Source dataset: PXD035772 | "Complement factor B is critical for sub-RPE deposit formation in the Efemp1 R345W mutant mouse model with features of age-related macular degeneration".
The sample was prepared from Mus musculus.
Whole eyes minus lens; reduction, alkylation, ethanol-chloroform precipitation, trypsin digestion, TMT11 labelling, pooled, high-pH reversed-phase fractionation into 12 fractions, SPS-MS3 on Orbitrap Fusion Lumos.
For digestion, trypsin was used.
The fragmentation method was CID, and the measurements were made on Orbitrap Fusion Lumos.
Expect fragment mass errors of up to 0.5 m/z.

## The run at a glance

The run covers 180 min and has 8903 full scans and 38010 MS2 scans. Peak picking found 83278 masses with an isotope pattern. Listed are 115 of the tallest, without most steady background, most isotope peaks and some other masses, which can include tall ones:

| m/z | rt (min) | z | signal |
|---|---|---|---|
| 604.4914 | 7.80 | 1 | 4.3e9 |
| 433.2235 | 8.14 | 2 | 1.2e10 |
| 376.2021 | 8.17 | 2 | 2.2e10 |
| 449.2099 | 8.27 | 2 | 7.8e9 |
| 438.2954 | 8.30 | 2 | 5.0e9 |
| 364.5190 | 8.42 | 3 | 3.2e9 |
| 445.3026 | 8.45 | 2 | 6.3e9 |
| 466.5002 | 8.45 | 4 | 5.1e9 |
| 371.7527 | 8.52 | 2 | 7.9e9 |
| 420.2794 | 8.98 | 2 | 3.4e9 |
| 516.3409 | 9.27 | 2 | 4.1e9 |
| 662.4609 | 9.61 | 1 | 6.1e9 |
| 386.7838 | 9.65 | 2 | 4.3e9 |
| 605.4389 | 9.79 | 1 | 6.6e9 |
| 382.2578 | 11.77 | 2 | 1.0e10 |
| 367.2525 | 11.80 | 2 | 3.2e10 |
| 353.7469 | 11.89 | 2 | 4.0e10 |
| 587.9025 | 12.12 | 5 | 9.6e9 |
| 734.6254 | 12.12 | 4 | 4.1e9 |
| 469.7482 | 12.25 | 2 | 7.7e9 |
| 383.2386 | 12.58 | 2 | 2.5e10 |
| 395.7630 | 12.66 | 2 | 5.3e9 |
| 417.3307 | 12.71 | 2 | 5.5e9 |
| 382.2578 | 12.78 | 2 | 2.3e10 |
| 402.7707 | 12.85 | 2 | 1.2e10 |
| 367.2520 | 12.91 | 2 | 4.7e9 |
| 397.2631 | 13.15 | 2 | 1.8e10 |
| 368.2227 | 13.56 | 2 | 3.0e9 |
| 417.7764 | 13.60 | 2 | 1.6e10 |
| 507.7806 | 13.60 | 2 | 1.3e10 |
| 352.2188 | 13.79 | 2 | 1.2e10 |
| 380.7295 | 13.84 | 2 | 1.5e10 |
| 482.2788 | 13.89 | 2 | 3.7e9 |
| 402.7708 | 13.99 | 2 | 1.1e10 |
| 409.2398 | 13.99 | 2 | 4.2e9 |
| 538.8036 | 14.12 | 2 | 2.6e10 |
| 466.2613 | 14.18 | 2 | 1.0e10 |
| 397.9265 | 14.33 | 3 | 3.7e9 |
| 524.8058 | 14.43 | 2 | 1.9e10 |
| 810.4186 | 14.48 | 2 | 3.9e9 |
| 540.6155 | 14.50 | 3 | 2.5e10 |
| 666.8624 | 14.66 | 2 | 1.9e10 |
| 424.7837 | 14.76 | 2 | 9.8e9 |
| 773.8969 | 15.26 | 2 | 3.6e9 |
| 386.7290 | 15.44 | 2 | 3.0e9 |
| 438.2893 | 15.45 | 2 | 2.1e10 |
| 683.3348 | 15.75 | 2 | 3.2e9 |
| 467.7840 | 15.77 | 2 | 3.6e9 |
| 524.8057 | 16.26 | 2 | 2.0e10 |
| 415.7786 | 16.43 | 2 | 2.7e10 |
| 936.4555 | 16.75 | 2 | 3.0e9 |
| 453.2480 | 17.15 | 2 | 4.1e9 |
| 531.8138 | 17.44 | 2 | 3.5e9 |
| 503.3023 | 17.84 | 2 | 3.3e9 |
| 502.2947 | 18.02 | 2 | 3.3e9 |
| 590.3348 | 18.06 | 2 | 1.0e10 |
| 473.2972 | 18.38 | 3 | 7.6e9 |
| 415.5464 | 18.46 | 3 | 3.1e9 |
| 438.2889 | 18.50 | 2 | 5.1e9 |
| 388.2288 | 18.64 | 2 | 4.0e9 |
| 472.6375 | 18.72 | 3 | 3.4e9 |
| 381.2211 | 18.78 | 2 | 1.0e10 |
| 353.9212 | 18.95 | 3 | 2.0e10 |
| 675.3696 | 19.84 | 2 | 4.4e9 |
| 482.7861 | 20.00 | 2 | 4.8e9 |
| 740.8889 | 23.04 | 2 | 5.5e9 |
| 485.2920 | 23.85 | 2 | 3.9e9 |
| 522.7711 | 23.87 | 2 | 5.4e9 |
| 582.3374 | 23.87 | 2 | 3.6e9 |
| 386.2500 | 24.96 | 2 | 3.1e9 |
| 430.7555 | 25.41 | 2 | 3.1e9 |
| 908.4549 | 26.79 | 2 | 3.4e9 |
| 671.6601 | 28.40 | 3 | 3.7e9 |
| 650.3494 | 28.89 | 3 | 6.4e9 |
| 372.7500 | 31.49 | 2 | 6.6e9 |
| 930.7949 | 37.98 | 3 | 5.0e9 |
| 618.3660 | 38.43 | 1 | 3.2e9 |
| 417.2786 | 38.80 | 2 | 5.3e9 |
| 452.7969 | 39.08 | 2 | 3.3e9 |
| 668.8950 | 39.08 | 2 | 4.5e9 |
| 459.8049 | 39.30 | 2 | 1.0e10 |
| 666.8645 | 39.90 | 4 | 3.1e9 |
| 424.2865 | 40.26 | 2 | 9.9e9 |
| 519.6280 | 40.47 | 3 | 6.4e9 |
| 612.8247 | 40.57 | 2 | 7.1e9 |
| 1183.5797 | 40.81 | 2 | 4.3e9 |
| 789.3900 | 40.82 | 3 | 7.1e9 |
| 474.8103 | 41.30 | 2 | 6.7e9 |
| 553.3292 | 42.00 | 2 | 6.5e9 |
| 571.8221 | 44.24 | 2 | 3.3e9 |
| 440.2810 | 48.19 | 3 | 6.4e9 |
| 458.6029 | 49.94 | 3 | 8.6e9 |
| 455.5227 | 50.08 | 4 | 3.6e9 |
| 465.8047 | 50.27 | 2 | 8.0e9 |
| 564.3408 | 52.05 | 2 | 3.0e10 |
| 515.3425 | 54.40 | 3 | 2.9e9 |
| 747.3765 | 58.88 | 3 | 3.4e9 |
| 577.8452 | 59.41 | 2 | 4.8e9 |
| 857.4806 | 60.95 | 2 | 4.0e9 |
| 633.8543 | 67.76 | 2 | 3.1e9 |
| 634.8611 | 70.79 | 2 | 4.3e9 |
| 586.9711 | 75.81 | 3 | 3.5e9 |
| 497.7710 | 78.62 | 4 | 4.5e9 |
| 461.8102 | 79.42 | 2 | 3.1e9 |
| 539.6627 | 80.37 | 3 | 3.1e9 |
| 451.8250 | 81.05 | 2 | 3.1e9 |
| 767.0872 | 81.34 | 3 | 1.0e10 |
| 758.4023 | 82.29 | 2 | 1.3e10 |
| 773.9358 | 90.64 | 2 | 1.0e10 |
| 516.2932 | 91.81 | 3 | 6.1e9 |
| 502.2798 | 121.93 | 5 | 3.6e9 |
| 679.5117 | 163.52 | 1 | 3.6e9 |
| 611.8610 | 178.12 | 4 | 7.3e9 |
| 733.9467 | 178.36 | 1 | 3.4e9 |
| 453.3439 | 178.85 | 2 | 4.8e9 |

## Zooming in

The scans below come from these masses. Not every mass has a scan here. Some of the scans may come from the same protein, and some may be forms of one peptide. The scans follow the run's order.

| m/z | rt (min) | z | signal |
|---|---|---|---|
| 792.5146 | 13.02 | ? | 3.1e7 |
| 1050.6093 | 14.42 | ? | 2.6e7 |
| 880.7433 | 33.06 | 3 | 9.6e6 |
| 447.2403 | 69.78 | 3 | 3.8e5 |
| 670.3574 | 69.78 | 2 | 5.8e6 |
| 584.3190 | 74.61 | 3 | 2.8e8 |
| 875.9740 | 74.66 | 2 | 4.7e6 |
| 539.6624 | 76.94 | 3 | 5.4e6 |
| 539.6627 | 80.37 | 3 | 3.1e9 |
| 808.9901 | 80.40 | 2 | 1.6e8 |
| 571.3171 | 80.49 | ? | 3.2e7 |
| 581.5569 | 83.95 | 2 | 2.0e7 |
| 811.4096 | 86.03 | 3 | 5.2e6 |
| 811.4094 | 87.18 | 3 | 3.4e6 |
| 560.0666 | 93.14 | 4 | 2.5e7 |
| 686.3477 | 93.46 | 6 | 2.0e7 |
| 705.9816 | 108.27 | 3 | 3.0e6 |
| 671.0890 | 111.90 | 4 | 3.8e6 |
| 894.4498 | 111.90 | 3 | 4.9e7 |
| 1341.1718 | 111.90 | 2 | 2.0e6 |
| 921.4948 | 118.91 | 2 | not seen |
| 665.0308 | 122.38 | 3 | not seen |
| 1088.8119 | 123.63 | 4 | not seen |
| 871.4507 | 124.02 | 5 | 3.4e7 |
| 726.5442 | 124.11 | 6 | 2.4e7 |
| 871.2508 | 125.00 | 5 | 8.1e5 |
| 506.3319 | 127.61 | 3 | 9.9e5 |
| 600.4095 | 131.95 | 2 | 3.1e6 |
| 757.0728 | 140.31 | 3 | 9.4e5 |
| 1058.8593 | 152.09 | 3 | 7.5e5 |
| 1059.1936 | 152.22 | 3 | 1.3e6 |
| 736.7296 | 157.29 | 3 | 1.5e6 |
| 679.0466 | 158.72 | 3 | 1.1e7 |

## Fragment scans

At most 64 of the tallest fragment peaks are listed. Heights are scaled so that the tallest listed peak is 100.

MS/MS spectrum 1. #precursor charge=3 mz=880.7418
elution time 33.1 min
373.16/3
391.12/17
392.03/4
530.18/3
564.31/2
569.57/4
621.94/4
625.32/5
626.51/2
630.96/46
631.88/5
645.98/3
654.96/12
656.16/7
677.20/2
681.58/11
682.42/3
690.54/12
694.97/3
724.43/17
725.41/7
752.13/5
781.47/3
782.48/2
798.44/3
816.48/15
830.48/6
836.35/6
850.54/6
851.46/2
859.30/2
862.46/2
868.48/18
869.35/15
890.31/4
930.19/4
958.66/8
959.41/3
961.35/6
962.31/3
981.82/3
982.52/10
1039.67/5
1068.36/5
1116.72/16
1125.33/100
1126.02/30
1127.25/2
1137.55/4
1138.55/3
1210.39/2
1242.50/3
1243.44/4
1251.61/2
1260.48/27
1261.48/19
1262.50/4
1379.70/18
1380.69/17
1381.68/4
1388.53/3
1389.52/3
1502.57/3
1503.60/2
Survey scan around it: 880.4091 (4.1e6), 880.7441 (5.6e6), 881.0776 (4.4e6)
Best match: NYLSM[+15.9949]VGSC[+57.0215]C[+57.0215]TSANPTVC[+57.0215]FVK[+229.1629]
Assignment confidence: 55%
Runners-up: something unlisted - 45%
Peak assignments: 982.52 y6+ | 1125.33 y18++ | 625.32 b5+ | 724.43 b6+ | 868.48 b8+ | 1116.72 y18-H2O++ | 373.16 b3-H2O+ | 391.12 b3+ or b7++ | 626.51 b5+ iso1 | 725.41 b6+ iso1

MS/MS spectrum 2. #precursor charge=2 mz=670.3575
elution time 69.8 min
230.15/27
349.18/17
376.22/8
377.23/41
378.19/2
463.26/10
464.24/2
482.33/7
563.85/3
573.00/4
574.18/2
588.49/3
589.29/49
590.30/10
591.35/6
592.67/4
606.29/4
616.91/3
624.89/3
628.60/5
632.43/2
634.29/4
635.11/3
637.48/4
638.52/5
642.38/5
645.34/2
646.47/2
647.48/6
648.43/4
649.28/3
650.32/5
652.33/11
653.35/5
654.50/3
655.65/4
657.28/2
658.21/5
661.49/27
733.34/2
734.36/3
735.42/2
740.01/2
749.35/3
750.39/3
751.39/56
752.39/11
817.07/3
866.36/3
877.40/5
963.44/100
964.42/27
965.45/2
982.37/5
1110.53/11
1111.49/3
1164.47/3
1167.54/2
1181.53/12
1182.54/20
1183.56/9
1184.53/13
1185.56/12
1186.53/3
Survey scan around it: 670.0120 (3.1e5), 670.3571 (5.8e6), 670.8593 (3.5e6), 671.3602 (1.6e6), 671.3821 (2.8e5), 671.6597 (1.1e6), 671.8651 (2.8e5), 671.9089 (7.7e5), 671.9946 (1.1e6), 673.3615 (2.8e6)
Best match: [+229.1629]-FPDC[+57.0215]QSK[+229.1629]
Assignment confidence: 99%
Peak assignments: 376.22 y1+ | 463.26 y2+ | 591.35 y3+ | 751.39 y4+ | 866.36 y5+ | 963.44 y6+ | 482.33 y6++ | 377.23 b1+ | 589.29 b3+ | 749.35 b4+ | 877.40 b5+ | 964.42 b6+ | 733.34 y4-H2O+ | 734.36 y4-NH3+ | 349.18 a1+ | 661.49 precursor-H2O++ | 378.19 b1+ iso1 | 464.24 y2+ iso1 | 590.30 b3+ iso1 | 752.39 y4+ iso1 | 965.45 b6+ iso1

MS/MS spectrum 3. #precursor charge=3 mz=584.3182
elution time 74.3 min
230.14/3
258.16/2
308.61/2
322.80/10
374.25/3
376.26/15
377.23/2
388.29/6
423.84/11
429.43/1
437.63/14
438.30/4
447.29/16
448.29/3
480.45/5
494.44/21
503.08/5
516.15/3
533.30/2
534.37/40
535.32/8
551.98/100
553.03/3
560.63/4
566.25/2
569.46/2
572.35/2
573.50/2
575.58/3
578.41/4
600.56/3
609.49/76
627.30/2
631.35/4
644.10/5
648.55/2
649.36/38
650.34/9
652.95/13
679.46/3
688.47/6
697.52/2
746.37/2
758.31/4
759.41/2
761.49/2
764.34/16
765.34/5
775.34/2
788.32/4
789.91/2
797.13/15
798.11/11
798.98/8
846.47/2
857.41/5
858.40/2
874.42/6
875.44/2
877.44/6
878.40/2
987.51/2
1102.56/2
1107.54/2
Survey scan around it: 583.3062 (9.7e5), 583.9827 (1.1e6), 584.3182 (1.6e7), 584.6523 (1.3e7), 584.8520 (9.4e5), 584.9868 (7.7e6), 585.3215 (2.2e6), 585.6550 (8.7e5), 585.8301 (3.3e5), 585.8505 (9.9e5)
Best match: [+229.1629]-REEMVLDDSAK[+229.1629]
Assignment confidence: 99%
Peak assignments: 376.26 y1+ | 447.29 y2+ | 534.37 y3+ | 649.36 y4+ | 764.34 y5+ | 877.44 y6+ | 1107.54 y8+ | 258.16 b2++ | 322.80 b3++ | 775.34 b4+ | 388.29 b4++ | 874.42 b5+ | 437.63 b5++ | 987.51 b6+ | 494.44 b6++ | 1102.56 b7+ | 551.98 b7++ | 609.49 b8++ | 652.95 b9++ | 688.47 b10++ | 631.35 y4-H2O+ | 746.37 y5-H2O+ | 758.31 b4-NH3+ | 857.41 b5-NH3+ | 377.23 y1+ iso1 | 448.29 y2+ iso1 | 535.32 y3+ iso1 | 650.34 y4+ iso1 | 759.41 b4-NH3+ iso1 | 765.34 y5+ iso1 | 858.40 b5-NH3+ iso1 | 875.44 b5+ iso1 | 878.40 y6+ iso1

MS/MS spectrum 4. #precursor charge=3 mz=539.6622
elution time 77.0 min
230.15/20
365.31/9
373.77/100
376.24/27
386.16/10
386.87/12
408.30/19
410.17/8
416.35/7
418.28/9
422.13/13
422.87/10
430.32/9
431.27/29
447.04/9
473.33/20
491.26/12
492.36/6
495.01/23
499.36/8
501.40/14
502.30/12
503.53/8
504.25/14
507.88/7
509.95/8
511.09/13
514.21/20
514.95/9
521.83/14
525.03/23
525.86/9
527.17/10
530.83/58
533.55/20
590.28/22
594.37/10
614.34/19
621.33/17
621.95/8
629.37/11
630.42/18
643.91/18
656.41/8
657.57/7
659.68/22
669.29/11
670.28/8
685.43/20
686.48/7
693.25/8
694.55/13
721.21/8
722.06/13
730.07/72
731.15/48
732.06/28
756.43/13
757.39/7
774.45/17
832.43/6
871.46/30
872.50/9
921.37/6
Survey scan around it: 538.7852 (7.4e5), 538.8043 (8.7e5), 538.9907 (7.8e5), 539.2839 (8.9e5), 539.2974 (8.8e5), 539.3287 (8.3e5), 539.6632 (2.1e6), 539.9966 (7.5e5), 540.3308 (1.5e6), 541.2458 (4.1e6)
Best match: [+229.1629]-TVAIAADRVDK[+229.1629]
Assignment confidence: 99%
Peak assignments: 376.24 y1+ | 491.26 y2+ | 590.28 y3+ | 373.77 y4++ | 431.27 y5++ | 594.37 y9++ | 643.91 y10++ | 430.32 b2+ | 614.34 b4+ | 685.43 b5+ | 756.43 b6+ | 871.46 b7+ | 514.21 b8++ | 621.33 b10++ | 473.33 a3+ | 686.48 b5+ iso1 | 757.39 b6+ iso1 | 872.50 b7+ iso1

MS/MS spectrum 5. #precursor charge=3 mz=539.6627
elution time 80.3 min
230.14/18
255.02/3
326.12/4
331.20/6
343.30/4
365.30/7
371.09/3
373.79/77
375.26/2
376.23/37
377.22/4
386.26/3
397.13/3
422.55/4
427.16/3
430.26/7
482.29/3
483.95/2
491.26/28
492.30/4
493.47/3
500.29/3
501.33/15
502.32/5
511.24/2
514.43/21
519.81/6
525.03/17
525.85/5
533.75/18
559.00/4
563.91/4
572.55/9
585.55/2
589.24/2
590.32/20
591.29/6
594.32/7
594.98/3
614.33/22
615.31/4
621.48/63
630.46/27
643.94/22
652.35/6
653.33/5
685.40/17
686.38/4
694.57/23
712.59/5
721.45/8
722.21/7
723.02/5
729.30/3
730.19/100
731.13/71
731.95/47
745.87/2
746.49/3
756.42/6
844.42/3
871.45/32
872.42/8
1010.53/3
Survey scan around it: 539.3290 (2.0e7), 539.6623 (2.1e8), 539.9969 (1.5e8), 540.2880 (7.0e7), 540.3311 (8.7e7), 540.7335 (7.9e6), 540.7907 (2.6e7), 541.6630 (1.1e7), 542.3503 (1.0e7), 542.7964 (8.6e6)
The same precursor as scan 4, but 3 min later. Recurring here: scan 4's b8++, b10++, y1+, y2+, y3+, y4++, y9++ and y10++.
Best match: [+229.1629]-TVAIAADRVDK[+229.1629]
Assignment confidence: 99%
Peak assignments: 376.23 y1+ | 491.26 y2+ | 590.32 y3+ | 746.49 y4+ | 373.79 y4++ | 594.32 y9++ | 643.94 y10++ | 331.20 b1+ | 430.26 b2+ | 501.33 b3+ | 614.33 b4+ | 685.40 b5+ | 756.42 b6+ | 871.45 b7+ | 514.43 b8++ | 563.91 b9++ | 621.48 b10++ | 533.75 precursor-H2O+++ | 377.22 y1+ iso1 | 492.30 y2+ iso1 | 591.29 y3+ iso1 | 615.31 b4+ iso1 | 686.38 b5+ iso1 | 872.42 b7+ iso1

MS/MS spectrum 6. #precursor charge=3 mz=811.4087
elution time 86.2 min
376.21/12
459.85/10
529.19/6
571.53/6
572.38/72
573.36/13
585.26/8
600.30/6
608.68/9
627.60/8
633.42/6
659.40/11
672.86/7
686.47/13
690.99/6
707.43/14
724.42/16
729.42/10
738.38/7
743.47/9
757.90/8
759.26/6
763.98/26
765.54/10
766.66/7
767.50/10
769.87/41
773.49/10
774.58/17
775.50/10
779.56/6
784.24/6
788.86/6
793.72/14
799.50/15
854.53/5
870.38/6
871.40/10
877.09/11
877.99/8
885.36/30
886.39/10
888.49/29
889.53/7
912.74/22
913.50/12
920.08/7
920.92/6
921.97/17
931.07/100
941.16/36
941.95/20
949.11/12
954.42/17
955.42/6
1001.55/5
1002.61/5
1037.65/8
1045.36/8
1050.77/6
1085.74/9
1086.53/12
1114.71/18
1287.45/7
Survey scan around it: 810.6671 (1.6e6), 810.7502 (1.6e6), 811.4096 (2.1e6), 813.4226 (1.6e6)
Best match: [+229.1629]-NQQEGVC[+57.0215]P[+15.9949]EGSIDNSPVK[+229.1629]
Assignment confidence: 70%
Runners-up: something unlisted - 30%
Peak assignments: 376.21 y1+ | 572.38 y3+ | 659.40 y4+ | 773.49 y5+ | 888.49 y6+ | 1001.55 y7+ | 774.58 y12++ | 600.30 b3+ | 729.42 b4+ | 885.36 b6+ | 1287.45 b9+ | 672.86 b10++ | 931.07 b15++ | 870.38 y6-H2O+ | 871.40 y6-NH3+ | 765.54 y12-H2O++ | 707.43 b11-H2O++ | 763.98 b12-H2O++ | 921.97 b15-H2O++ | 1045.36 b7+ or y17++ | 886.39 b6+ iso1 | 889.53 y6+ iso1

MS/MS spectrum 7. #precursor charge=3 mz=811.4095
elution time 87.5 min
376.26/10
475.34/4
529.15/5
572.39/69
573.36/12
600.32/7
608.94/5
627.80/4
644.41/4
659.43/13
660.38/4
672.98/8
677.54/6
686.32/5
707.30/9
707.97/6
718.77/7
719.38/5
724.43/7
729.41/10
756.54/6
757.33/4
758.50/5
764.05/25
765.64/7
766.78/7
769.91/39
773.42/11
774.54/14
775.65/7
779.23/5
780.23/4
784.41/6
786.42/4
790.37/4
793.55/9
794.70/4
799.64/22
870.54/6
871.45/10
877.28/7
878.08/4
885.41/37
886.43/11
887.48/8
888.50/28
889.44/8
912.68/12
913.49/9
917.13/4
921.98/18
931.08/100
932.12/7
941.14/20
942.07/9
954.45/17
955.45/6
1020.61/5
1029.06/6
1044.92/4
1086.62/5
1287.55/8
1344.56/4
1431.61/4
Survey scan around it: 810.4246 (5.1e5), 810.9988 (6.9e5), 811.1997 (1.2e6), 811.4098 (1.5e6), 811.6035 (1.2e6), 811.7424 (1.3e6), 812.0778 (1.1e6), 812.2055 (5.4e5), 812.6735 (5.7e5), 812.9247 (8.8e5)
Best match: [+229.1629]-NQQEGVC[+57.0215]P[+15.9949]EGSIDNSPVK[+229.1629]
Assignment confidence: 75%
Runners-up: something unlisted - 25%
Peak assignments: 376.26 y1+ | 475.34 y2+ | 572.39 y3+ | 659.43 y4+ | 773.42 y5+ | 888.50 y6+ | 774.54 y12++ | 917.13 y15++ | 1044.92 y17++ | 600.32 b3+ | 729.41 b4+ | 786.42 b5+ | 885.41 b6+ | 1287.55 b9+ | 644.41 b9++ | 1344.56 b10+ | 672.98 b10++ | 1431.61 b11+ | 931.08 b15++ | 1029.06 b17++ | 756.54 y5-NH3+ | 870.54 y6-H2O+ | 871.45 y6-NH3+ | 707.30 b11-H2O++ | 764.05 b12-H2O++ | 921.98 b15-H2O++ | 660.38 y4+ iso1 | 886.43 b6+ iso1 | 889.44 y6+ iso1

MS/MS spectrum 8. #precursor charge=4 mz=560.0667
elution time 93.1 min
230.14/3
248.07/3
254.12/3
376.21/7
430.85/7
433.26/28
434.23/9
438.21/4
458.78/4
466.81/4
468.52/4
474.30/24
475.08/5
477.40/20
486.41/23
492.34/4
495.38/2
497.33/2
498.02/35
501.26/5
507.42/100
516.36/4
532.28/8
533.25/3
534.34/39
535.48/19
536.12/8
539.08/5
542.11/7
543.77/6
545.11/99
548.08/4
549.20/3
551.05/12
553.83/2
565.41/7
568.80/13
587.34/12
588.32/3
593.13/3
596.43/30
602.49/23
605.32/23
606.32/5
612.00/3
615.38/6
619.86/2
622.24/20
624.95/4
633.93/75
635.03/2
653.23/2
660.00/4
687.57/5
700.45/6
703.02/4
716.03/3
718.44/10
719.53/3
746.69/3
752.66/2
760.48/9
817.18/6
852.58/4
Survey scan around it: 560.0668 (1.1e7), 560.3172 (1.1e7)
Best match: [+229.1629]-RTFPEPGDHPGVLATGK[+229.1629]
Assignment confidence: 99%
Peak assignments: 376.21 y1+ | 433.26 y2+ | 534.34 y3+ | 605.32 y4+ | 718.44 y5+ | 486.41 y8++ | 633.93 b9++ | 474.30 b11+++ | 760.48 b12++ | 507.42 b12+++ | 545.11 b13+++ | 568.80 b14+++ | 602.49 b15+++ | 587.34 y4-H2O+ | 700.45 y5-H2O+ | 477.40 y8-H2O++ | 434.23 y2+ iso1 | 719.53 y5+ iso1

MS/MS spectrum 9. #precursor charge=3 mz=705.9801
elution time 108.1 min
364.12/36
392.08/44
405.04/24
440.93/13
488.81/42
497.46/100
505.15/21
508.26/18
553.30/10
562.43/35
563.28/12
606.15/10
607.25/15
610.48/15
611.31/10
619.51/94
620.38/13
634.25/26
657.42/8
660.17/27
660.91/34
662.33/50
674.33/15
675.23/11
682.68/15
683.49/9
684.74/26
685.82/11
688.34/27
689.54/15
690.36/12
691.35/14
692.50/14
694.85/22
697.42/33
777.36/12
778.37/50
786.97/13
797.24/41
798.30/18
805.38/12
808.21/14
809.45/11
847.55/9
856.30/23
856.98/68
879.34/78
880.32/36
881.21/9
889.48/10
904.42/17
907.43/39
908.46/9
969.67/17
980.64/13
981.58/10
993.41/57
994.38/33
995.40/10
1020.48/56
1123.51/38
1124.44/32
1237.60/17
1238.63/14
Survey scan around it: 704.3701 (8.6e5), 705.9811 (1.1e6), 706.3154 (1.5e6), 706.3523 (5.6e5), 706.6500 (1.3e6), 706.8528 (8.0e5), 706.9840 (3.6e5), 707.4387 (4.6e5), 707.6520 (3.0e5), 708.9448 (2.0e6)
Best match: [+229.1629]-SC[+57.0215]ESDAPFPVHPGTPEC[+57.0215]
Assignment confidence: 99%
Peak assignments: 405.04 y3+ | 660.17 y6+ | 797.24 y7+ | 993.41 y9+ | 497.46 y9++ | 1237.60 y11+ | 619.51 y11++ | 606.15 b3+ | 808.21 b5+ | 879.34 b6+ | 1123.51 b8+ | 562.43 b8++ | 777.36 b12++ | 856.30 b14++ | 969.67 b16++ | 553.30 b8-H2O++ | 847.55 b14-H2O++ | 798.30 y7+ iso1 | 880.32 b6+ iso1 | 994.38 y9+ iso1 | 1124.44 b8+ iso1 | 1238.63 y11+ iso1

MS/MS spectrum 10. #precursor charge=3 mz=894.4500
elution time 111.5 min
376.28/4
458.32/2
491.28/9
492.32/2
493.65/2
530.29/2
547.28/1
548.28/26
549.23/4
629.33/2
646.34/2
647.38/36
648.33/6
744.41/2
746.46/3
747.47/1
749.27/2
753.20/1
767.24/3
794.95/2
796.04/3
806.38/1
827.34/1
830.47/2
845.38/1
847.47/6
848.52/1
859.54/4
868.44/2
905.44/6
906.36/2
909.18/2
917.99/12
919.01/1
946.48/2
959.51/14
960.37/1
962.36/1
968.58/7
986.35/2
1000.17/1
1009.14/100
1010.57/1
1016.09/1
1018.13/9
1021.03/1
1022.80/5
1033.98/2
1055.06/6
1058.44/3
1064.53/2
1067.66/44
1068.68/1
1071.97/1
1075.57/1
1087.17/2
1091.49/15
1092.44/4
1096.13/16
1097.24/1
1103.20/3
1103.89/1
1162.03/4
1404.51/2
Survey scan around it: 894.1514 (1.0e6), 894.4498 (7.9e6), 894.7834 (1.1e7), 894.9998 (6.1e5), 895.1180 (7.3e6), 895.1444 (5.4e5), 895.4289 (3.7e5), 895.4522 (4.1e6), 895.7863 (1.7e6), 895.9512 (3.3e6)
Best match: [+229.1629]-C[+57.0215]SNSAGVGEPSETTEVTVVGDK[+229.1629]
Assignment confidence: 99%
Peak assignments: 376.28 y1+ | 491.28 y2+ | 548.28 y3+ | 647.38 y4+ | 746.46 y5+ | 847.47 y6+ | 796.04 y13++ | 1103.20 y20++ | 749.27 b5+ | 905.44 b7+ | 1091.49 b9+ | 868.44 b15++ | 917.99 b16++ | 968.58 b17++ | 1018.13 b18++ | 1067.66 b19++ | 1096.13 b20++ | 744.41 b13-H2O++ | 859.54 b15-H2O++ | 959.51 b17-H2O++ | 1009.14 b18-H2O++ | 492.32 y2+ iso1 | 549.23 y3+ iso1 | 648.33 y4+ iso1 | 747.47 y5+ iso1 | 848.52 y6+ iso1 | 906.36 b7+ iso1 | 1092.44 b9+ iso1

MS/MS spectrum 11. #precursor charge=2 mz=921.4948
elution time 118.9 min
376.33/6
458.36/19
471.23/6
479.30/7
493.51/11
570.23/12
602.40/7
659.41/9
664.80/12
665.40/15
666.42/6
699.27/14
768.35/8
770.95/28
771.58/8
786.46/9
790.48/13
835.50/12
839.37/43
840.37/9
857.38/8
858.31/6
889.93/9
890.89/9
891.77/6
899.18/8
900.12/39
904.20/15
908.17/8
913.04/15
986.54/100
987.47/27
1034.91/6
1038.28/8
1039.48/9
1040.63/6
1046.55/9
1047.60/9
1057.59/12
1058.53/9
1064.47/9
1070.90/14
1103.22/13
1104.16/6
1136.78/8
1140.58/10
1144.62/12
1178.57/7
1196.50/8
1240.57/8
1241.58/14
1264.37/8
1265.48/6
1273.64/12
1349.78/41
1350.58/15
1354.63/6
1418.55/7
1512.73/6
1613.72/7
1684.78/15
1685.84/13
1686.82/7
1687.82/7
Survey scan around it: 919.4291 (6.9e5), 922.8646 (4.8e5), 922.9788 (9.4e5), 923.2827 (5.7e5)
Best match: [+229.1629]-TGTLTTNQMSVCK[+229.1629]
Assignment confidence: 85%
Runners-up: something unlisted - 15%
Peak assignments: 376.33 y1+ | 479.30 y2+ | 665.40 y4+ | 570.23 y8++ | 1240.57 y9+ | 602.40 b4+ | 1046.55 b8+ | 471.23 b3-H2O+ | 786.46 b6-H2O+ | 666.42 y4+ iso1

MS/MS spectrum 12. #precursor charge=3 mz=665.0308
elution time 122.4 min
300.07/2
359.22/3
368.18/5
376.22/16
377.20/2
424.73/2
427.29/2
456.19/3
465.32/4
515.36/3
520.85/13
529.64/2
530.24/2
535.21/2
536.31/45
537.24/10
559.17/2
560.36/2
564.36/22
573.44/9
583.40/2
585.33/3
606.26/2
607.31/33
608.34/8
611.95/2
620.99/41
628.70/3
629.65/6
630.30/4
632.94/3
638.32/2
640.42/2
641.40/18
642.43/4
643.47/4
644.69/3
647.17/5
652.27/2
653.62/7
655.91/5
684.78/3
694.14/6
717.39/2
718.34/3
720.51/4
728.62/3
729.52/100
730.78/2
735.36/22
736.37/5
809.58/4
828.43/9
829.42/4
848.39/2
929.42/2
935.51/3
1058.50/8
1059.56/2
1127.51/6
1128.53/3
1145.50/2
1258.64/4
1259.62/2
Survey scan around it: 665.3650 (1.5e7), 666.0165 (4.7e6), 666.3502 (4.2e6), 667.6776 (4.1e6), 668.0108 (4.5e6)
Best match: [+229.1629]-NQIGSVTESLQAC[+57.0215]K[+229.1629]
Assignment confidence: 50%
Runners-up: [+229.1629]-NQIGSVTESIQAC[+57.0215]K[+229.1629] - 45%
Leucine and isoleucine cannot be told apart here.
Peak assignments, taking the likeliest candidate: 376.22 y1+ | 536.31 y2+ | 607.31 y3+ | 735.36 y4+ | 368.18 y4++ | 848.39 y5+ | 935.51 y6+ | 583.40 y8++ | 632.94 y9++ | 585.33 b3+ | 828.43 b6+ | 929.42 b7+ | 465.32 b7++ | 1058.50 b8+ | 1145.50 b9+ | 573.44 b9++ | 1258.64 b10+ | 729.52 b12++ | 359.22 y1-NH3+ | 717.39 y4-H2O+ | 718.34 y4-NH3+ | 456.19 b7-H2O++ | 520.85 b8-H2O++ | 1127.51 b9-H2O+ | 564.36 b9-H2O++ | 620.99 b10-H2O++ | 377.20 y1+ iso1 | 537.24 y2+ iso1 | 608.34 y3+ iso1 | 736.37 y4+ iso1 | 829.42 b6+ iso1 | 1059.56 b8+ iso1 | 1259.62 b10+ iso1

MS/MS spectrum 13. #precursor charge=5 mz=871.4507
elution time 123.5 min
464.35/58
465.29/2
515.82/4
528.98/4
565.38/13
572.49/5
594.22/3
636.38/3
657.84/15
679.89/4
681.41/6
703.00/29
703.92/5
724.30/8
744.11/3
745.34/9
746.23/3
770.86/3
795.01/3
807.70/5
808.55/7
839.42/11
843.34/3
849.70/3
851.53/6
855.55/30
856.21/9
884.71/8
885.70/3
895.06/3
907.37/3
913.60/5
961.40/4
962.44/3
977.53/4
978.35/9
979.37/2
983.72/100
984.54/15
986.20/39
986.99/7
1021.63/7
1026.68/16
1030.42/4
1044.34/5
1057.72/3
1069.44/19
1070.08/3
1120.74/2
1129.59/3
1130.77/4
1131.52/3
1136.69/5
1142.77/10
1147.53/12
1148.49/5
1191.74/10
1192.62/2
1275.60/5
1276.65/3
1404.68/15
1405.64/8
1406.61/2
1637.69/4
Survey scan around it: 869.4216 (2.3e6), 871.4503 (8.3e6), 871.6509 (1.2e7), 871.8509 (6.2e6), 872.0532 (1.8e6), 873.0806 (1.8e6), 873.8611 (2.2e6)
Best match: [+229.1629]-EVSTVSESVQEPLSSPPQEAAPEEEQSQSEPPK[+229.1629]K[+229.1629] selected as M+1
Assignment confidence: 99%
Peak assignments: 464.35 y4++ | 528.98 y5++ | 572.49 y6++ | 636.38 y7++ | 679.89 y8++ | 744.11 y9++ | 986.20 y13++ | 1021.63 y14++ | 855.55 y19+++ | 884.71 y20+++ | 983.72 y23+++ | 1026.68 y24+++ | 1069.44 y25+++ | 745.34 b5+ | 961.40 b7+ | 1147.53 b9+ | 1275.60 b10+ | 1404.68 b11+ | 703.00 b11++ | 1120.74 b19++ | 1191.74 b21++ | 1030.42 b8-H2O+ | 1129.59 b9-H2O+ | 746.23 b5+ iso1 | 962.44 b7+ iso1 | 1148.49 b9+ iso1 | 1276.65 b10+ iso1 | 1405.64 b11+ iso1

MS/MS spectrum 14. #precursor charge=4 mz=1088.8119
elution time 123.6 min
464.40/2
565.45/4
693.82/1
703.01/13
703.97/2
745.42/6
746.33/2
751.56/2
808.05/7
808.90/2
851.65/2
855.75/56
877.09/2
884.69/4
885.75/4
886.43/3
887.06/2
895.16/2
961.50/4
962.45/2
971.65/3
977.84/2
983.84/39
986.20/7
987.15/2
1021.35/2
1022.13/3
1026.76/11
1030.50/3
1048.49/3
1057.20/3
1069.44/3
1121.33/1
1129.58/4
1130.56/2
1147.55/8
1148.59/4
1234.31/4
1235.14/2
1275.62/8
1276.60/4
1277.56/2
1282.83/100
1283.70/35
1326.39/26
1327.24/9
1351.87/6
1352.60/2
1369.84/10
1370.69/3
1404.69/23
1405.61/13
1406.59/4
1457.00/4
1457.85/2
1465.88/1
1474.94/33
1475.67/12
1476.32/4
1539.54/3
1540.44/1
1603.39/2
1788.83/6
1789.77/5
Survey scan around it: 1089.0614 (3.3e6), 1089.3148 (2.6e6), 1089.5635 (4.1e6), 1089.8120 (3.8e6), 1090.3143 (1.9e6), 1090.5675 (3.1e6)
Best match: [+229.1629]-EVSTVSESVQEPLSSPPQEAAPEEEQSQSEPPK[+229.1629]K[+229.1629]
Assignment confidence: 90%
Peak assignments: 464.40 y4++ | 986.20 y13++ | 1057.20 y15++ | 1234.31 y18++ | 1282.83 y19++ | 855.75 y19+++ | 1326.39 y20++ | 1369.84 y21++ | 1474.94 y23++ | 983.84 y23+++ | 1539.54 y24++ | 1026.76 y24+++ | 745.42 b5+ | 961.50 b7+ | 1048.49 b8+ | 1147.55 b9+ | 1275.62 b10+ | 1404.69 b11+ | 703.01 b11++ | 1788.83 b15+ | 1030.50 b8-H2O+ | 1129.58 b9-H2O+ | 746.33 b5+ iso1 | 962.45 b7+ iso1 | 1130.56 b9-H2O+ iso1 | 1148.59 b9+ iso1 | 1276.60 b10+ iso1 | 1405.61 b11+ iso1 | 1789.77 b15+ iso1

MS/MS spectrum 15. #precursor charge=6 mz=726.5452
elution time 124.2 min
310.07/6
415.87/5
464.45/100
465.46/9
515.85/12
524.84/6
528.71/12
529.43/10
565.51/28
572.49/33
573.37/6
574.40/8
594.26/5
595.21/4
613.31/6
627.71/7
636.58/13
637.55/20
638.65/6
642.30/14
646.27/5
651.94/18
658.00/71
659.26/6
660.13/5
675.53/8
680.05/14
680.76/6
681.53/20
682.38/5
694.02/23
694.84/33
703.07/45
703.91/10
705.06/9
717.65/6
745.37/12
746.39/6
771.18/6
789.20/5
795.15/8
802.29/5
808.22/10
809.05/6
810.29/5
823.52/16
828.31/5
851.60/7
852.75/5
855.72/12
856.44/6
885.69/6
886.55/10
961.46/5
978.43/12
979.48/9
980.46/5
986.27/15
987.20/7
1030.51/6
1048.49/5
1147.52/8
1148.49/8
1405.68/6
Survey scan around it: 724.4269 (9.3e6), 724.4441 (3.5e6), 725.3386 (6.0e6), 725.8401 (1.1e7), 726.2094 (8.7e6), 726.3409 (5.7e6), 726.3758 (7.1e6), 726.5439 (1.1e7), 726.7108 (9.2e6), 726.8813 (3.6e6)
Best match: [+229.1629]-EVSTVSESVQEPLSSPPQEAAPEEEQSQSEPPK[+229.1629]K[+229.1629] selected as M+2
Assignment confidence: 98%
Peak assignments: 415.87 y3++ | 464.45 y4++ | 528.71 y5++ | 572.49 y6++ | 636.58 y7++ | 680.05 y8++ | 986.27 y13++ | 823.52 y18+++ | 855.72 y19+++ | 646.27 b4+ | 745.37 b5+ | 961.46 b7+ | 1048.49 b8+ | 1147.52 b9+ | 574.40 b9++ | 703.07 b11++ | 1030.51 b8-H2O+ | 808.22 b13++ or y10++ | 746.39 b5+ iso1

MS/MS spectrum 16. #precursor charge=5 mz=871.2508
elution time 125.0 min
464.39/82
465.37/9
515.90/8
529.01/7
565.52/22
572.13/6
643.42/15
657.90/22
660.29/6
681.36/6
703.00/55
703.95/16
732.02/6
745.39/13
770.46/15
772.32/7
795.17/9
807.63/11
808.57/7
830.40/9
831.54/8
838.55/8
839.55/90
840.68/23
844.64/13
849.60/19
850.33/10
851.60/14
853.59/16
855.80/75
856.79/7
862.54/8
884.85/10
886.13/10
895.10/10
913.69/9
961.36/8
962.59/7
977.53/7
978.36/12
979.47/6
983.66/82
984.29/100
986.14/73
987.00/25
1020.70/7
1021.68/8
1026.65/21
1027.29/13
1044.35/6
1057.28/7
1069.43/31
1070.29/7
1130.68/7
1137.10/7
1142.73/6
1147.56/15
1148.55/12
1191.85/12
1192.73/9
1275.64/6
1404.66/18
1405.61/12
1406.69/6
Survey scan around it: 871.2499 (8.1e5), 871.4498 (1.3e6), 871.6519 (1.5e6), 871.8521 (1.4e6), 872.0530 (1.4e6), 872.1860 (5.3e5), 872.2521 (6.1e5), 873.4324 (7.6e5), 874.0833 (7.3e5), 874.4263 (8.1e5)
The same neutral mass as scan 14, at another charge. Shared peaks include scan 14's b11+, b11++, y4++, y13++, y15++, y19+++, y23+++ and y24+++.
Best match: [+229.1629]-EVSTVSESVQEPLSSPPQEAAPEEEQSQSEPPK[+229.1629]K[+229.1629]
Assignment confidence: 90%
Peak assignments: 830.40 y3+ | 464.39 y4++ | 529.01 y5++ | 986.14 y13++ | 1021.68 y14++ | 1057.28 y15++ | 855.80 y19+++ | 913.69 y21+++ | 983.66 y23+++ | 1026.65 y24+++ | 1069.43 y25+++ | 745.39 b5+ | 961.36 b7+ | 1147.56 b9+ | 1275.64 b10+ | 1404.66 b11+ | 703.00 b11++ | 851.60 b14++ | 895.10 b15++ | 1191.85 b21++ | 1148.55 b9+ iso1 | 1405.61 b11+ iso1

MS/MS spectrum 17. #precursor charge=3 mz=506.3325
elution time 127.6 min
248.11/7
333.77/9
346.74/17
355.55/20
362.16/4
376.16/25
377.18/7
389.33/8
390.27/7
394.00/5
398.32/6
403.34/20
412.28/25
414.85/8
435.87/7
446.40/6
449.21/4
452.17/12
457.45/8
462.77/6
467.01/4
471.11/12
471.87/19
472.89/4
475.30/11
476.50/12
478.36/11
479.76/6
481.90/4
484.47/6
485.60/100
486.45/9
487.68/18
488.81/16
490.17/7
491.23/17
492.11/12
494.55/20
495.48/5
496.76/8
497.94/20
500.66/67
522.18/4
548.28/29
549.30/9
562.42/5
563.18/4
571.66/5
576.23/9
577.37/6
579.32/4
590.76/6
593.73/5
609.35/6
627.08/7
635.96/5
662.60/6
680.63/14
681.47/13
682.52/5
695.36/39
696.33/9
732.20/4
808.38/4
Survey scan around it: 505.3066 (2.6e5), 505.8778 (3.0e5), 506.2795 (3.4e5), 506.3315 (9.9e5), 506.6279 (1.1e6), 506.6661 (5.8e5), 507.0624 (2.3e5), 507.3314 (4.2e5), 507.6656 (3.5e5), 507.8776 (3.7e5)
Best match: no peptide assigned

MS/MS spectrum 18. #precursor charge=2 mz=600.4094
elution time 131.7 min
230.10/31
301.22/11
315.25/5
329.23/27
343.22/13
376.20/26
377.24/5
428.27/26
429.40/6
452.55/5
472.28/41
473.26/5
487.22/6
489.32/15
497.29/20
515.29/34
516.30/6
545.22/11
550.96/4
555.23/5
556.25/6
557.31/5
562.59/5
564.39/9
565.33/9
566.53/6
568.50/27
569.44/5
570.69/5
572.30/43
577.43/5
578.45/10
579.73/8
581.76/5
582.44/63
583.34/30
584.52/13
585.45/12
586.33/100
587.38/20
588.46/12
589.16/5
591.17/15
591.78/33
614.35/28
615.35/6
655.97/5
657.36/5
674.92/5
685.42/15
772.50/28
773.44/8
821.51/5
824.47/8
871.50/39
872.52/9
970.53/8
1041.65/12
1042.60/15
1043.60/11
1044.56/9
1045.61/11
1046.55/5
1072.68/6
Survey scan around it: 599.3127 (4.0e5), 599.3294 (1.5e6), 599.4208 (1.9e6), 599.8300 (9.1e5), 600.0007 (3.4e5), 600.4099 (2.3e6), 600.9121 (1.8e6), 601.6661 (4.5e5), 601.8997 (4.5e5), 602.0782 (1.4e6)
Best match: [+229.1629]-VVSVPLK[+229.1629]
Assignment confidence: 99%
Peak assignments: 376.20 y1+ | 489.32 y2+ | 586.33 y3+ | 685.42 y4+ | 343.22 y4++ | 772.50 y5+ | 871.50 y6+ | 329.23 b1+ | 428.27 b2+ | 515.29 b3+ | 614.35 b4+ | 824.47 b6+ | 472.28 y2-NH3+ | 497.29 b3-H2O+ | 301.22 a1+ | 487.22 a3+ | 591.78 precursor-H2O++ | 377.24 y1+ iso1 | 429.40 b2+ iso1 | 473.26 y2-NH3+ iso1 | 516.30 b3+ iso1 | 587.38 y3+ iso1 | 615.35 b4+ iso1 | 773.44 y5+ iso1 | 872.52 y6+ iso1

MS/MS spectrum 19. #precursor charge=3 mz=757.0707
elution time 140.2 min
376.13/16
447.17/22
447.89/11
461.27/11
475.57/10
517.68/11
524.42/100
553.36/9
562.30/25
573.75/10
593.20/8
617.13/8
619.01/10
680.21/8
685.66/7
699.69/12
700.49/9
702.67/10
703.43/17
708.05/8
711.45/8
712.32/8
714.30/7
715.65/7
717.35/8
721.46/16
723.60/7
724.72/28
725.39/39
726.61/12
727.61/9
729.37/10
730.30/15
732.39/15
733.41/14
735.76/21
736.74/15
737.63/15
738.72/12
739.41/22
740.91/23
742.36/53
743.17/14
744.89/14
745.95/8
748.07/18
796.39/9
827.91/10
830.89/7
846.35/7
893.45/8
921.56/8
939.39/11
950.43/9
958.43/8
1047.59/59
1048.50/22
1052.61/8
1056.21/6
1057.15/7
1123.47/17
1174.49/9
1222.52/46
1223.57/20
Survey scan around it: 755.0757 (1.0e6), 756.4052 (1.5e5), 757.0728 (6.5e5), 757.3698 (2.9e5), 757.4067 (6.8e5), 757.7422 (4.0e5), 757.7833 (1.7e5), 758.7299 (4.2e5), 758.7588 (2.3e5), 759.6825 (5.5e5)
Best match: [+229.1629]-C[+57.0215]EEW[+3.9949]TIAVPGPPHSVK[+229.1629]
Assignment confidence: 85%
Runners-up: something unlisted - 15%
Peak assignments: 376.13 y1+ | 562.30 y3+ | 796.39 y5+ | 893.45 y6+ | 447.17 y6++ | 950.43 y7+ | 1047.59 y8+ | 524.42 y8++ | 573.75 y9++ | 939.39 b5+ | 1123.47 b7+ | 1222.52 b8+ | 737.63 b11++ | 1048.50 y8+ iso1 | 1223.57 b8+ iso1

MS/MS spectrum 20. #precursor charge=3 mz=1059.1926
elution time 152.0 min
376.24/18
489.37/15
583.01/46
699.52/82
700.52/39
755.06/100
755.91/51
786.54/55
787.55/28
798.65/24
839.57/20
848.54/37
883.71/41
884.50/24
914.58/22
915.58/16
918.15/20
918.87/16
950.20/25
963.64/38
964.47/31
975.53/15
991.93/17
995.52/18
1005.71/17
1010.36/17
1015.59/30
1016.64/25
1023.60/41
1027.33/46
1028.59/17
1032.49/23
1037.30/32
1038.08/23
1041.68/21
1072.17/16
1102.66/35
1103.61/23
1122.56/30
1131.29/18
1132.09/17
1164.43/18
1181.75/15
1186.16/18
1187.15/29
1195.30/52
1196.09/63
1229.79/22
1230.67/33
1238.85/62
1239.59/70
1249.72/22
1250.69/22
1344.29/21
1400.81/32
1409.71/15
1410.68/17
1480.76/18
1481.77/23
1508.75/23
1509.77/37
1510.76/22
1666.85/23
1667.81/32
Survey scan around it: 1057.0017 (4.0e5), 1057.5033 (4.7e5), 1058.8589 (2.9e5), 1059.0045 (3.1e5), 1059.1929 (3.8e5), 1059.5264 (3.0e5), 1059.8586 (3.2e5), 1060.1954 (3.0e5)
Best match: [+229.1629]-TLREC[+57.0215]C[+57.0215]DTQDSVAC[+57.0215]FSTQSPLLK[+229.1629] selected as M+1
Assignment confidence: 60%
Runners-up: [+229.1629]-TLREC[+57.0215]C[+57.0215]DTQ[+0.9840]DSVAC[+57.0215]FSTQSPLLK[+229.1629] - 40%
The 1 Da shift has two readings: isotope or deamidation.
Peak assignments, taking the likeliest candidate: 376.24 y1+ | 489.37 y2+ | 699.52 y4+ | 786.54 y5+ | 914.58 y6+ | 1015.59 y7+ | 1102.66 y8+ | 1249.72 y9+ | 1409.71 y10+ | 1480.76 y11+ | 1666.85 y13+ | 1164.43 b7+ | 583.01 b7++ | 1508.75 b10+ | 755.06 b10++ | 798.65 b11++ | 883.71 b13++ | 963.64 b14++ | 1037.30 b15++ | 1131.29 b17++ | 1195.30 b18++ | 1238.85 b19++ | 1032.49 b6-NH3+ | 1186.16 b18-H2O++ | 1229.79 b19-H2O++ | 700.52 y4+ iso1 | 787.55 y5+ iso1 | 915.58 y6+ iso1 | 1103.61 y8+ iso1

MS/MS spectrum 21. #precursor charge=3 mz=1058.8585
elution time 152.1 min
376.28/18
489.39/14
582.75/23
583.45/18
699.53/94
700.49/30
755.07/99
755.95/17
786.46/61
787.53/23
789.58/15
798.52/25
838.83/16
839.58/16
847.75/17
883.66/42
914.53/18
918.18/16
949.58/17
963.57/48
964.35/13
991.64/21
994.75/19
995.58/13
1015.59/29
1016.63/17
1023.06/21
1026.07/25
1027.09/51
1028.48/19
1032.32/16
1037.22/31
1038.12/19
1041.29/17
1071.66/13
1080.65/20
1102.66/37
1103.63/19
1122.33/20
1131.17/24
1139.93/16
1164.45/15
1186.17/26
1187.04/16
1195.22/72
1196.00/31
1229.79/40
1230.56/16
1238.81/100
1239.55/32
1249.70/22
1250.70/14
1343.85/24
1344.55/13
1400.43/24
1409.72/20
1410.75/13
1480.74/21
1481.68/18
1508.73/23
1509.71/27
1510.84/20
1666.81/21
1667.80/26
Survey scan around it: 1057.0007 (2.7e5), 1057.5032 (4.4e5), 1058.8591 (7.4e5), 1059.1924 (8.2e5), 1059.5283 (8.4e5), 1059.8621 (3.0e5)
Best match: [+229.1629]-TLREC[+57.0215]C[+57.0215]DTQDSVAC[+57.0215]FSTQSPLLK[+229.1629]
Assignment confidence: 99%
Peak assignments: 376.28 y1+ | 489.39 y2+ | 699.53 y4+ | 786.46 y5+ | 914.53 y6+ | 1015.59 y7+ | 1102.66 y8+ | 1249.70 y9+ | 1409.72 y10+ | 1480.74 y11+ | 1666.81 y13+ | 1164.45 b7+ | 582.75 b7++ | 1508.73 b10+ | 755.07 b10++ | 798.52 b11++ | 847.75 b12++ | 883.66 b13++ | 963.57 b14++ | 1037.22 b15++ | 1080.65 b16++ | 1131.17 b17++ | 1195.22 b18++ | 1238.81 b19++ | 1343.85 b21++ | 1400.43 b22++ | 789.58 b11-H2O++ | 838.83 b12-H2O++ | 1071.66 b16-H2O++ | 1186.17 b18-H2O++ | 1229.79 b19-H2O++ | 700.49 y4+ iso1 | 787.53 y5+ iso1 | 1016.63 y7+ iso1 | 1103.63 y8+ iso1 | 1250.70 y9+ iso1 | 1410.75 y10+ iso1 | 1481.68 y11+ iso1 | 1667.80 y13+ iso1

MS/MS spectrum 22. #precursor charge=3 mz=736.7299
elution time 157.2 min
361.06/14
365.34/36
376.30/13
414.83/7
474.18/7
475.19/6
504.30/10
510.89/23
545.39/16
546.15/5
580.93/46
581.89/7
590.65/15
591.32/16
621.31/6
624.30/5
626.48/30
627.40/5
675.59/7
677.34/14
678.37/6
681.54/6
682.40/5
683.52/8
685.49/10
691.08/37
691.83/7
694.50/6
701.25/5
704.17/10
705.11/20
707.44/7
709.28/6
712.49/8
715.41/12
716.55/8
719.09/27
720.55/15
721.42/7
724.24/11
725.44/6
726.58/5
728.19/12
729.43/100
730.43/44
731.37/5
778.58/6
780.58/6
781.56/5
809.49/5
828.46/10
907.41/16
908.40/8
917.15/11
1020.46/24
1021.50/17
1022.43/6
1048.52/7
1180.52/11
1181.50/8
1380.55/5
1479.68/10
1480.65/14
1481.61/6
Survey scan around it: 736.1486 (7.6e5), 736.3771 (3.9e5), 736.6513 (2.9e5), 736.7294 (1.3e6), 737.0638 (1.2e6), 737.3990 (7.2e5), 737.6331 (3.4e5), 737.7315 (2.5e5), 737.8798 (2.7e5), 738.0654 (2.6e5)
Best match: [+229.1629]-FNSVTELC[+57.0215]AEVPQQK[+229.1629]
Assignment confidence: 99%
Peak assignments: 376.30 y1+ | 504.30 y2+ | 729.43 y4+ | 365.34 y4++ | 828.46 y5+ | 414.83 y5++ | 677.34 b4+ | 907.41 b6+ | 1020.46 b7+ | 510.89 b7++ | 1180.52 b8+ | 590.65 b8++ | 626.48 b9++ | 1380.55 b10+ | 691.08 b10++ | 1479.68 b11+ | 917.15 b14++ | 474.18 b2-NH3+ | 678.37 b4+ iso1 | 730.43 y4+ iso1 | 908.40 b6+ iso1 | 1021.50 b7+ iso1 | 1181.50 b8+ iso1

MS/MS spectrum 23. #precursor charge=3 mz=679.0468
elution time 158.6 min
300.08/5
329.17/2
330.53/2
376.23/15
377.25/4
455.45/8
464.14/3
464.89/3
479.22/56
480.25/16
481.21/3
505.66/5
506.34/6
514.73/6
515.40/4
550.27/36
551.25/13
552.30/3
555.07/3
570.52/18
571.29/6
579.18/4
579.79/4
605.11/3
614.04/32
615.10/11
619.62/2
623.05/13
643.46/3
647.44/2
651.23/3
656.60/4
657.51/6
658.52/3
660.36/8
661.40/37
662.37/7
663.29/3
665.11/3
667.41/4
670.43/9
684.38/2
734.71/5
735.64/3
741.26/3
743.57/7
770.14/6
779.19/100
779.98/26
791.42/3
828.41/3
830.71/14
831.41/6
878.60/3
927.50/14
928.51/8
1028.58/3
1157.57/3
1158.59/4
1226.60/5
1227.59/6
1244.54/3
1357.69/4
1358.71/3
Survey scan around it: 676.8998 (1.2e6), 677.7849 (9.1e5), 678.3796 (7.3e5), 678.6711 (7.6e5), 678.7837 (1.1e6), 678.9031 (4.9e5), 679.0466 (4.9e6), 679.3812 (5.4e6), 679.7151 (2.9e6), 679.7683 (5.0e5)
Best match: [+229.1629]-VNQIGSVTESLQACK[+229.1629]
Assignment confidence: 50%
Runners-up: [+229.1629]-VNQIGSVTESIQACK[+229.1629] - 45%
Leucine and isoleucine cannot be told apart here.
Peak assignments, taking the likeliest candidate: 376.23 y1+ | 479.22 y2+ | 550.27 y3+ | 791.42 y5+ | 878.60 y6+ | 329.17 b1+ | 684.38 b4+ | 828.41 b6+ | 927.50 b7+ | 1028.58 b8+ | 514.73 b8++ | 1157.57 b9+ | 1244.54 b10+ | 623.05 b10++ | 1357.69 b11+ | 743.57 b12++ | 779.19 b13++ | 830.71 b14++ | 660.36 y4-H2O+ | 661.40 y4-NH3+ | 570.52 b9-H2O++ | 1226.60 b10-H2O+ | 1227.59 b10-NH3+ | 614.04 b10-H2O++ | 670.43 b11-H2O++ | 377.25 y1+ iso1 | 480.25 y2+ iso1 | 551.25 y3+ iso1 | 662.37 y4-NH3+ iso1 | 928.51 b7+ iso1 | 1358.71 b11+ iso1

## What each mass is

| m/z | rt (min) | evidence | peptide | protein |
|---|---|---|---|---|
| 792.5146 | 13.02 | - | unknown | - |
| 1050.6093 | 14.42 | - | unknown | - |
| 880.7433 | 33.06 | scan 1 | NYLSM[+15.9949]VGSC[+57.0215]C[+57.0215]TSANPTVC[+57.0215]FVK[+229.1629] (uncertain) | Gc, if the peptide is right |
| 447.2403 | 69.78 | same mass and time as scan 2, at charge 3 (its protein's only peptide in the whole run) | [+229.1629]-FPDC[+57.0215]QSK[+229.1629] | Il6st (rests on one peptide) |
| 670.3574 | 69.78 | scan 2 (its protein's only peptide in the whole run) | [+229.1629]-FPDC[+57.0215]QSK[+229.1629] | Il6st (rests on one peptide) |
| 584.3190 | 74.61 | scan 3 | [+229.1629]-REEMVLDDSAK[+229.1629] | Atp2a1 |
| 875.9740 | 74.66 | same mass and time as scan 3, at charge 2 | [+229.1629]-REEMVLDDSAK[+229.1629] | Atp2a1 |
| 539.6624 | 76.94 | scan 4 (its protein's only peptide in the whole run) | [+229.1629]-TVAIAADRVDK[+229.1629] | Obp1a (rests on one peptide) |
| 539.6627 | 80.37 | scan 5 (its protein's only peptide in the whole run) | [+229.1629]-TVAIAADRVDK[+229.1629] | Obp1a (rests on one peptide) |
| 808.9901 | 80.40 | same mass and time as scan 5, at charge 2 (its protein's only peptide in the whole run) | [+229.1629]-TVAIAADRVDK[+229.1629] | Obp1a (rests on one peptide) |
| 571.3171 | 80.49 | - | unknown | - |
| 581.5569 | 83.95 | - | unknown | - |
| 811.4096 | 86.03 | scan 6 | [+229.1629]-NQQEGVC[+57.0215]P[+15.9949]EGSIDNSPVK[+229.1629] (uncertain) | Tf, if the peptide is right |
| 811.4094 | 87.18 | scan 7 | [+229.1629]-NQQEGVC[+57.0215]P[+15.9949]EGSIDNSPVK[+229.1629] (uncertain) | Tf, if the peptide is right |
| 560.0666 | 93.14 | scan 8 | [+229.1629]-RTFPEPGDHPGVLATGK[+229.1629] | Uck1 |
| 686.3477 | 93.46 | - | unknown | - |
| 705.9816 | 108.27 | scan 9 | [+229.1629]-SC[+57.0215]ESDAPFPVHPGTPEC[+57.0215] | Gc |
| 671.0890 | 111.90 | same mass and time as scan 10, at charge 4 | [+229.1629]-C[+57.0215]SNSAGVGEPSETTEVTVVGDK[+229.1629] | Myom1 |
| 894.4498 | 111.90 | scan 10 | [+229.1629]-C[+57.0215]SNSAGVGEPSETTEVTVVGDK[+229.1629] | Myom1 |
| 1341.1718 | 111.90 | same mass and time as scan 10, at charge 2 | [+229.1629]-C[+57.0215]SNSAGVGEPSETTEVTVVGDK[+229.1629] | Myom1 |
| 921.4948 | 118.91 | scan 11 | [+229.1629]-TGTLTTNQMSVCK[+229.1629] | Atp2a1 |
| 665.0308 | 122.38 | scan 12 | [+229.1629]-NQIGSVTESLQAC[+57.0215]K[+229.1629] (I or L uncertain) | Eno1 (or a close relative) |
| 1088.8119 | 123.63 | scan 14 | [+229.1629]-EVSTVSESVQEPLSSPPQEAAPEEEQSQSEPPK[+229.1629]K[+229.1629] | Myom1 |
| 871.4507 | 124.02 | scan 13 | [+229.1629]-EVSTVSESVQEPLSSPPQEAAPEEEQSQSEPPK[+229.1629]K[+229.1629] selected as M+1 | Myom1 |
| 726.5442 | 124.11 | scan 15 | [+229.1629]-EVSTVSESVQEPLSSPPQEAAPEEEQSQSEPPK[+229.1629]K[+229.1629] selected as M+2 | Myom1 |
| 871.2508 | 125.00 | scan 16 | [+229.1629]-EVSTVSESVQEPLSSPPQEAAPEEEQSQSEPPK[+229.1629]K[+229.1629] | Myom1 |
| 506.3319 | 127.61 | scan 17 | unknown | - |
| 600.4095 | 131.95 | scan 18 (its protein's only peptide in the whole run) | [+229.1629]-VVSVPLK[+229.1629] | Wdr17 (rests on one peptide) |
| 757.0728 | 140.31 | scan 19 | [+229.1629]-C[+57.0215]EEW[+3.9949]TIAVPGPPHSVK[+229.1629] | Myom1 |
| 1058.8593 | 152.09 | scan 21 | [+229.1629]-TLREC[+57.0215]C[+57.0215]DTQDSVAC[+57.0215]FSTQSPLLK[+229.1629] | Gc |
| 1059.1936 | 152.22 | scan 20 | [+229.1629]-TLREC[+57.0215]C[+57.0215]DTQDSVAC[+57.0215]FSTQSPLLK[+229.1629] selected as M+1 (uncertain) | Gc |
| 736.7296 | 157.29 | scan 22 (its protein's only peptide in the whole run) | [+229.1629]-FNSVTELC[+57.0215]AEVPQQK[+229.1629] | Galnt4 (rests on one peptide) |
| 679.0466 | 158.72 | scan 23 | [+229.1629]-VNQIGSVTESLQACK[+229.1629] (I or L uncertain) | Eno1 (or a close relative) |

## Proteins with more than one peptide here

- Scans 3 and 11: 2 peptides of Sarcoplasmic/endoplasmic reticulum calcium ATPase 1 (Atp2a1, Q8R429). These scans cover residues 353-365 and 573-583 of its 994 residues.
- Scans 9, 20 and 21: 2 peptides of Vitamin D-binding protein (Gc, P21614). These scans cover residues 95-111 and 371-393 of its 476 residues. Scan 1 may belong here too.
- Scans 10, 13, 14, 15, 16 and 19: 3 peptides of Myomesin-1 (Myom1, Q62234). These scans cover residues 694-715, 875-908 and 1013-1028 of its 1667 residues.
- Scans 12 and 23: 2 peptides of Alpha-enolase (Eno1, P17182). These scans cover residues 344-358 of its 434 residues. Each could also come from a close relative.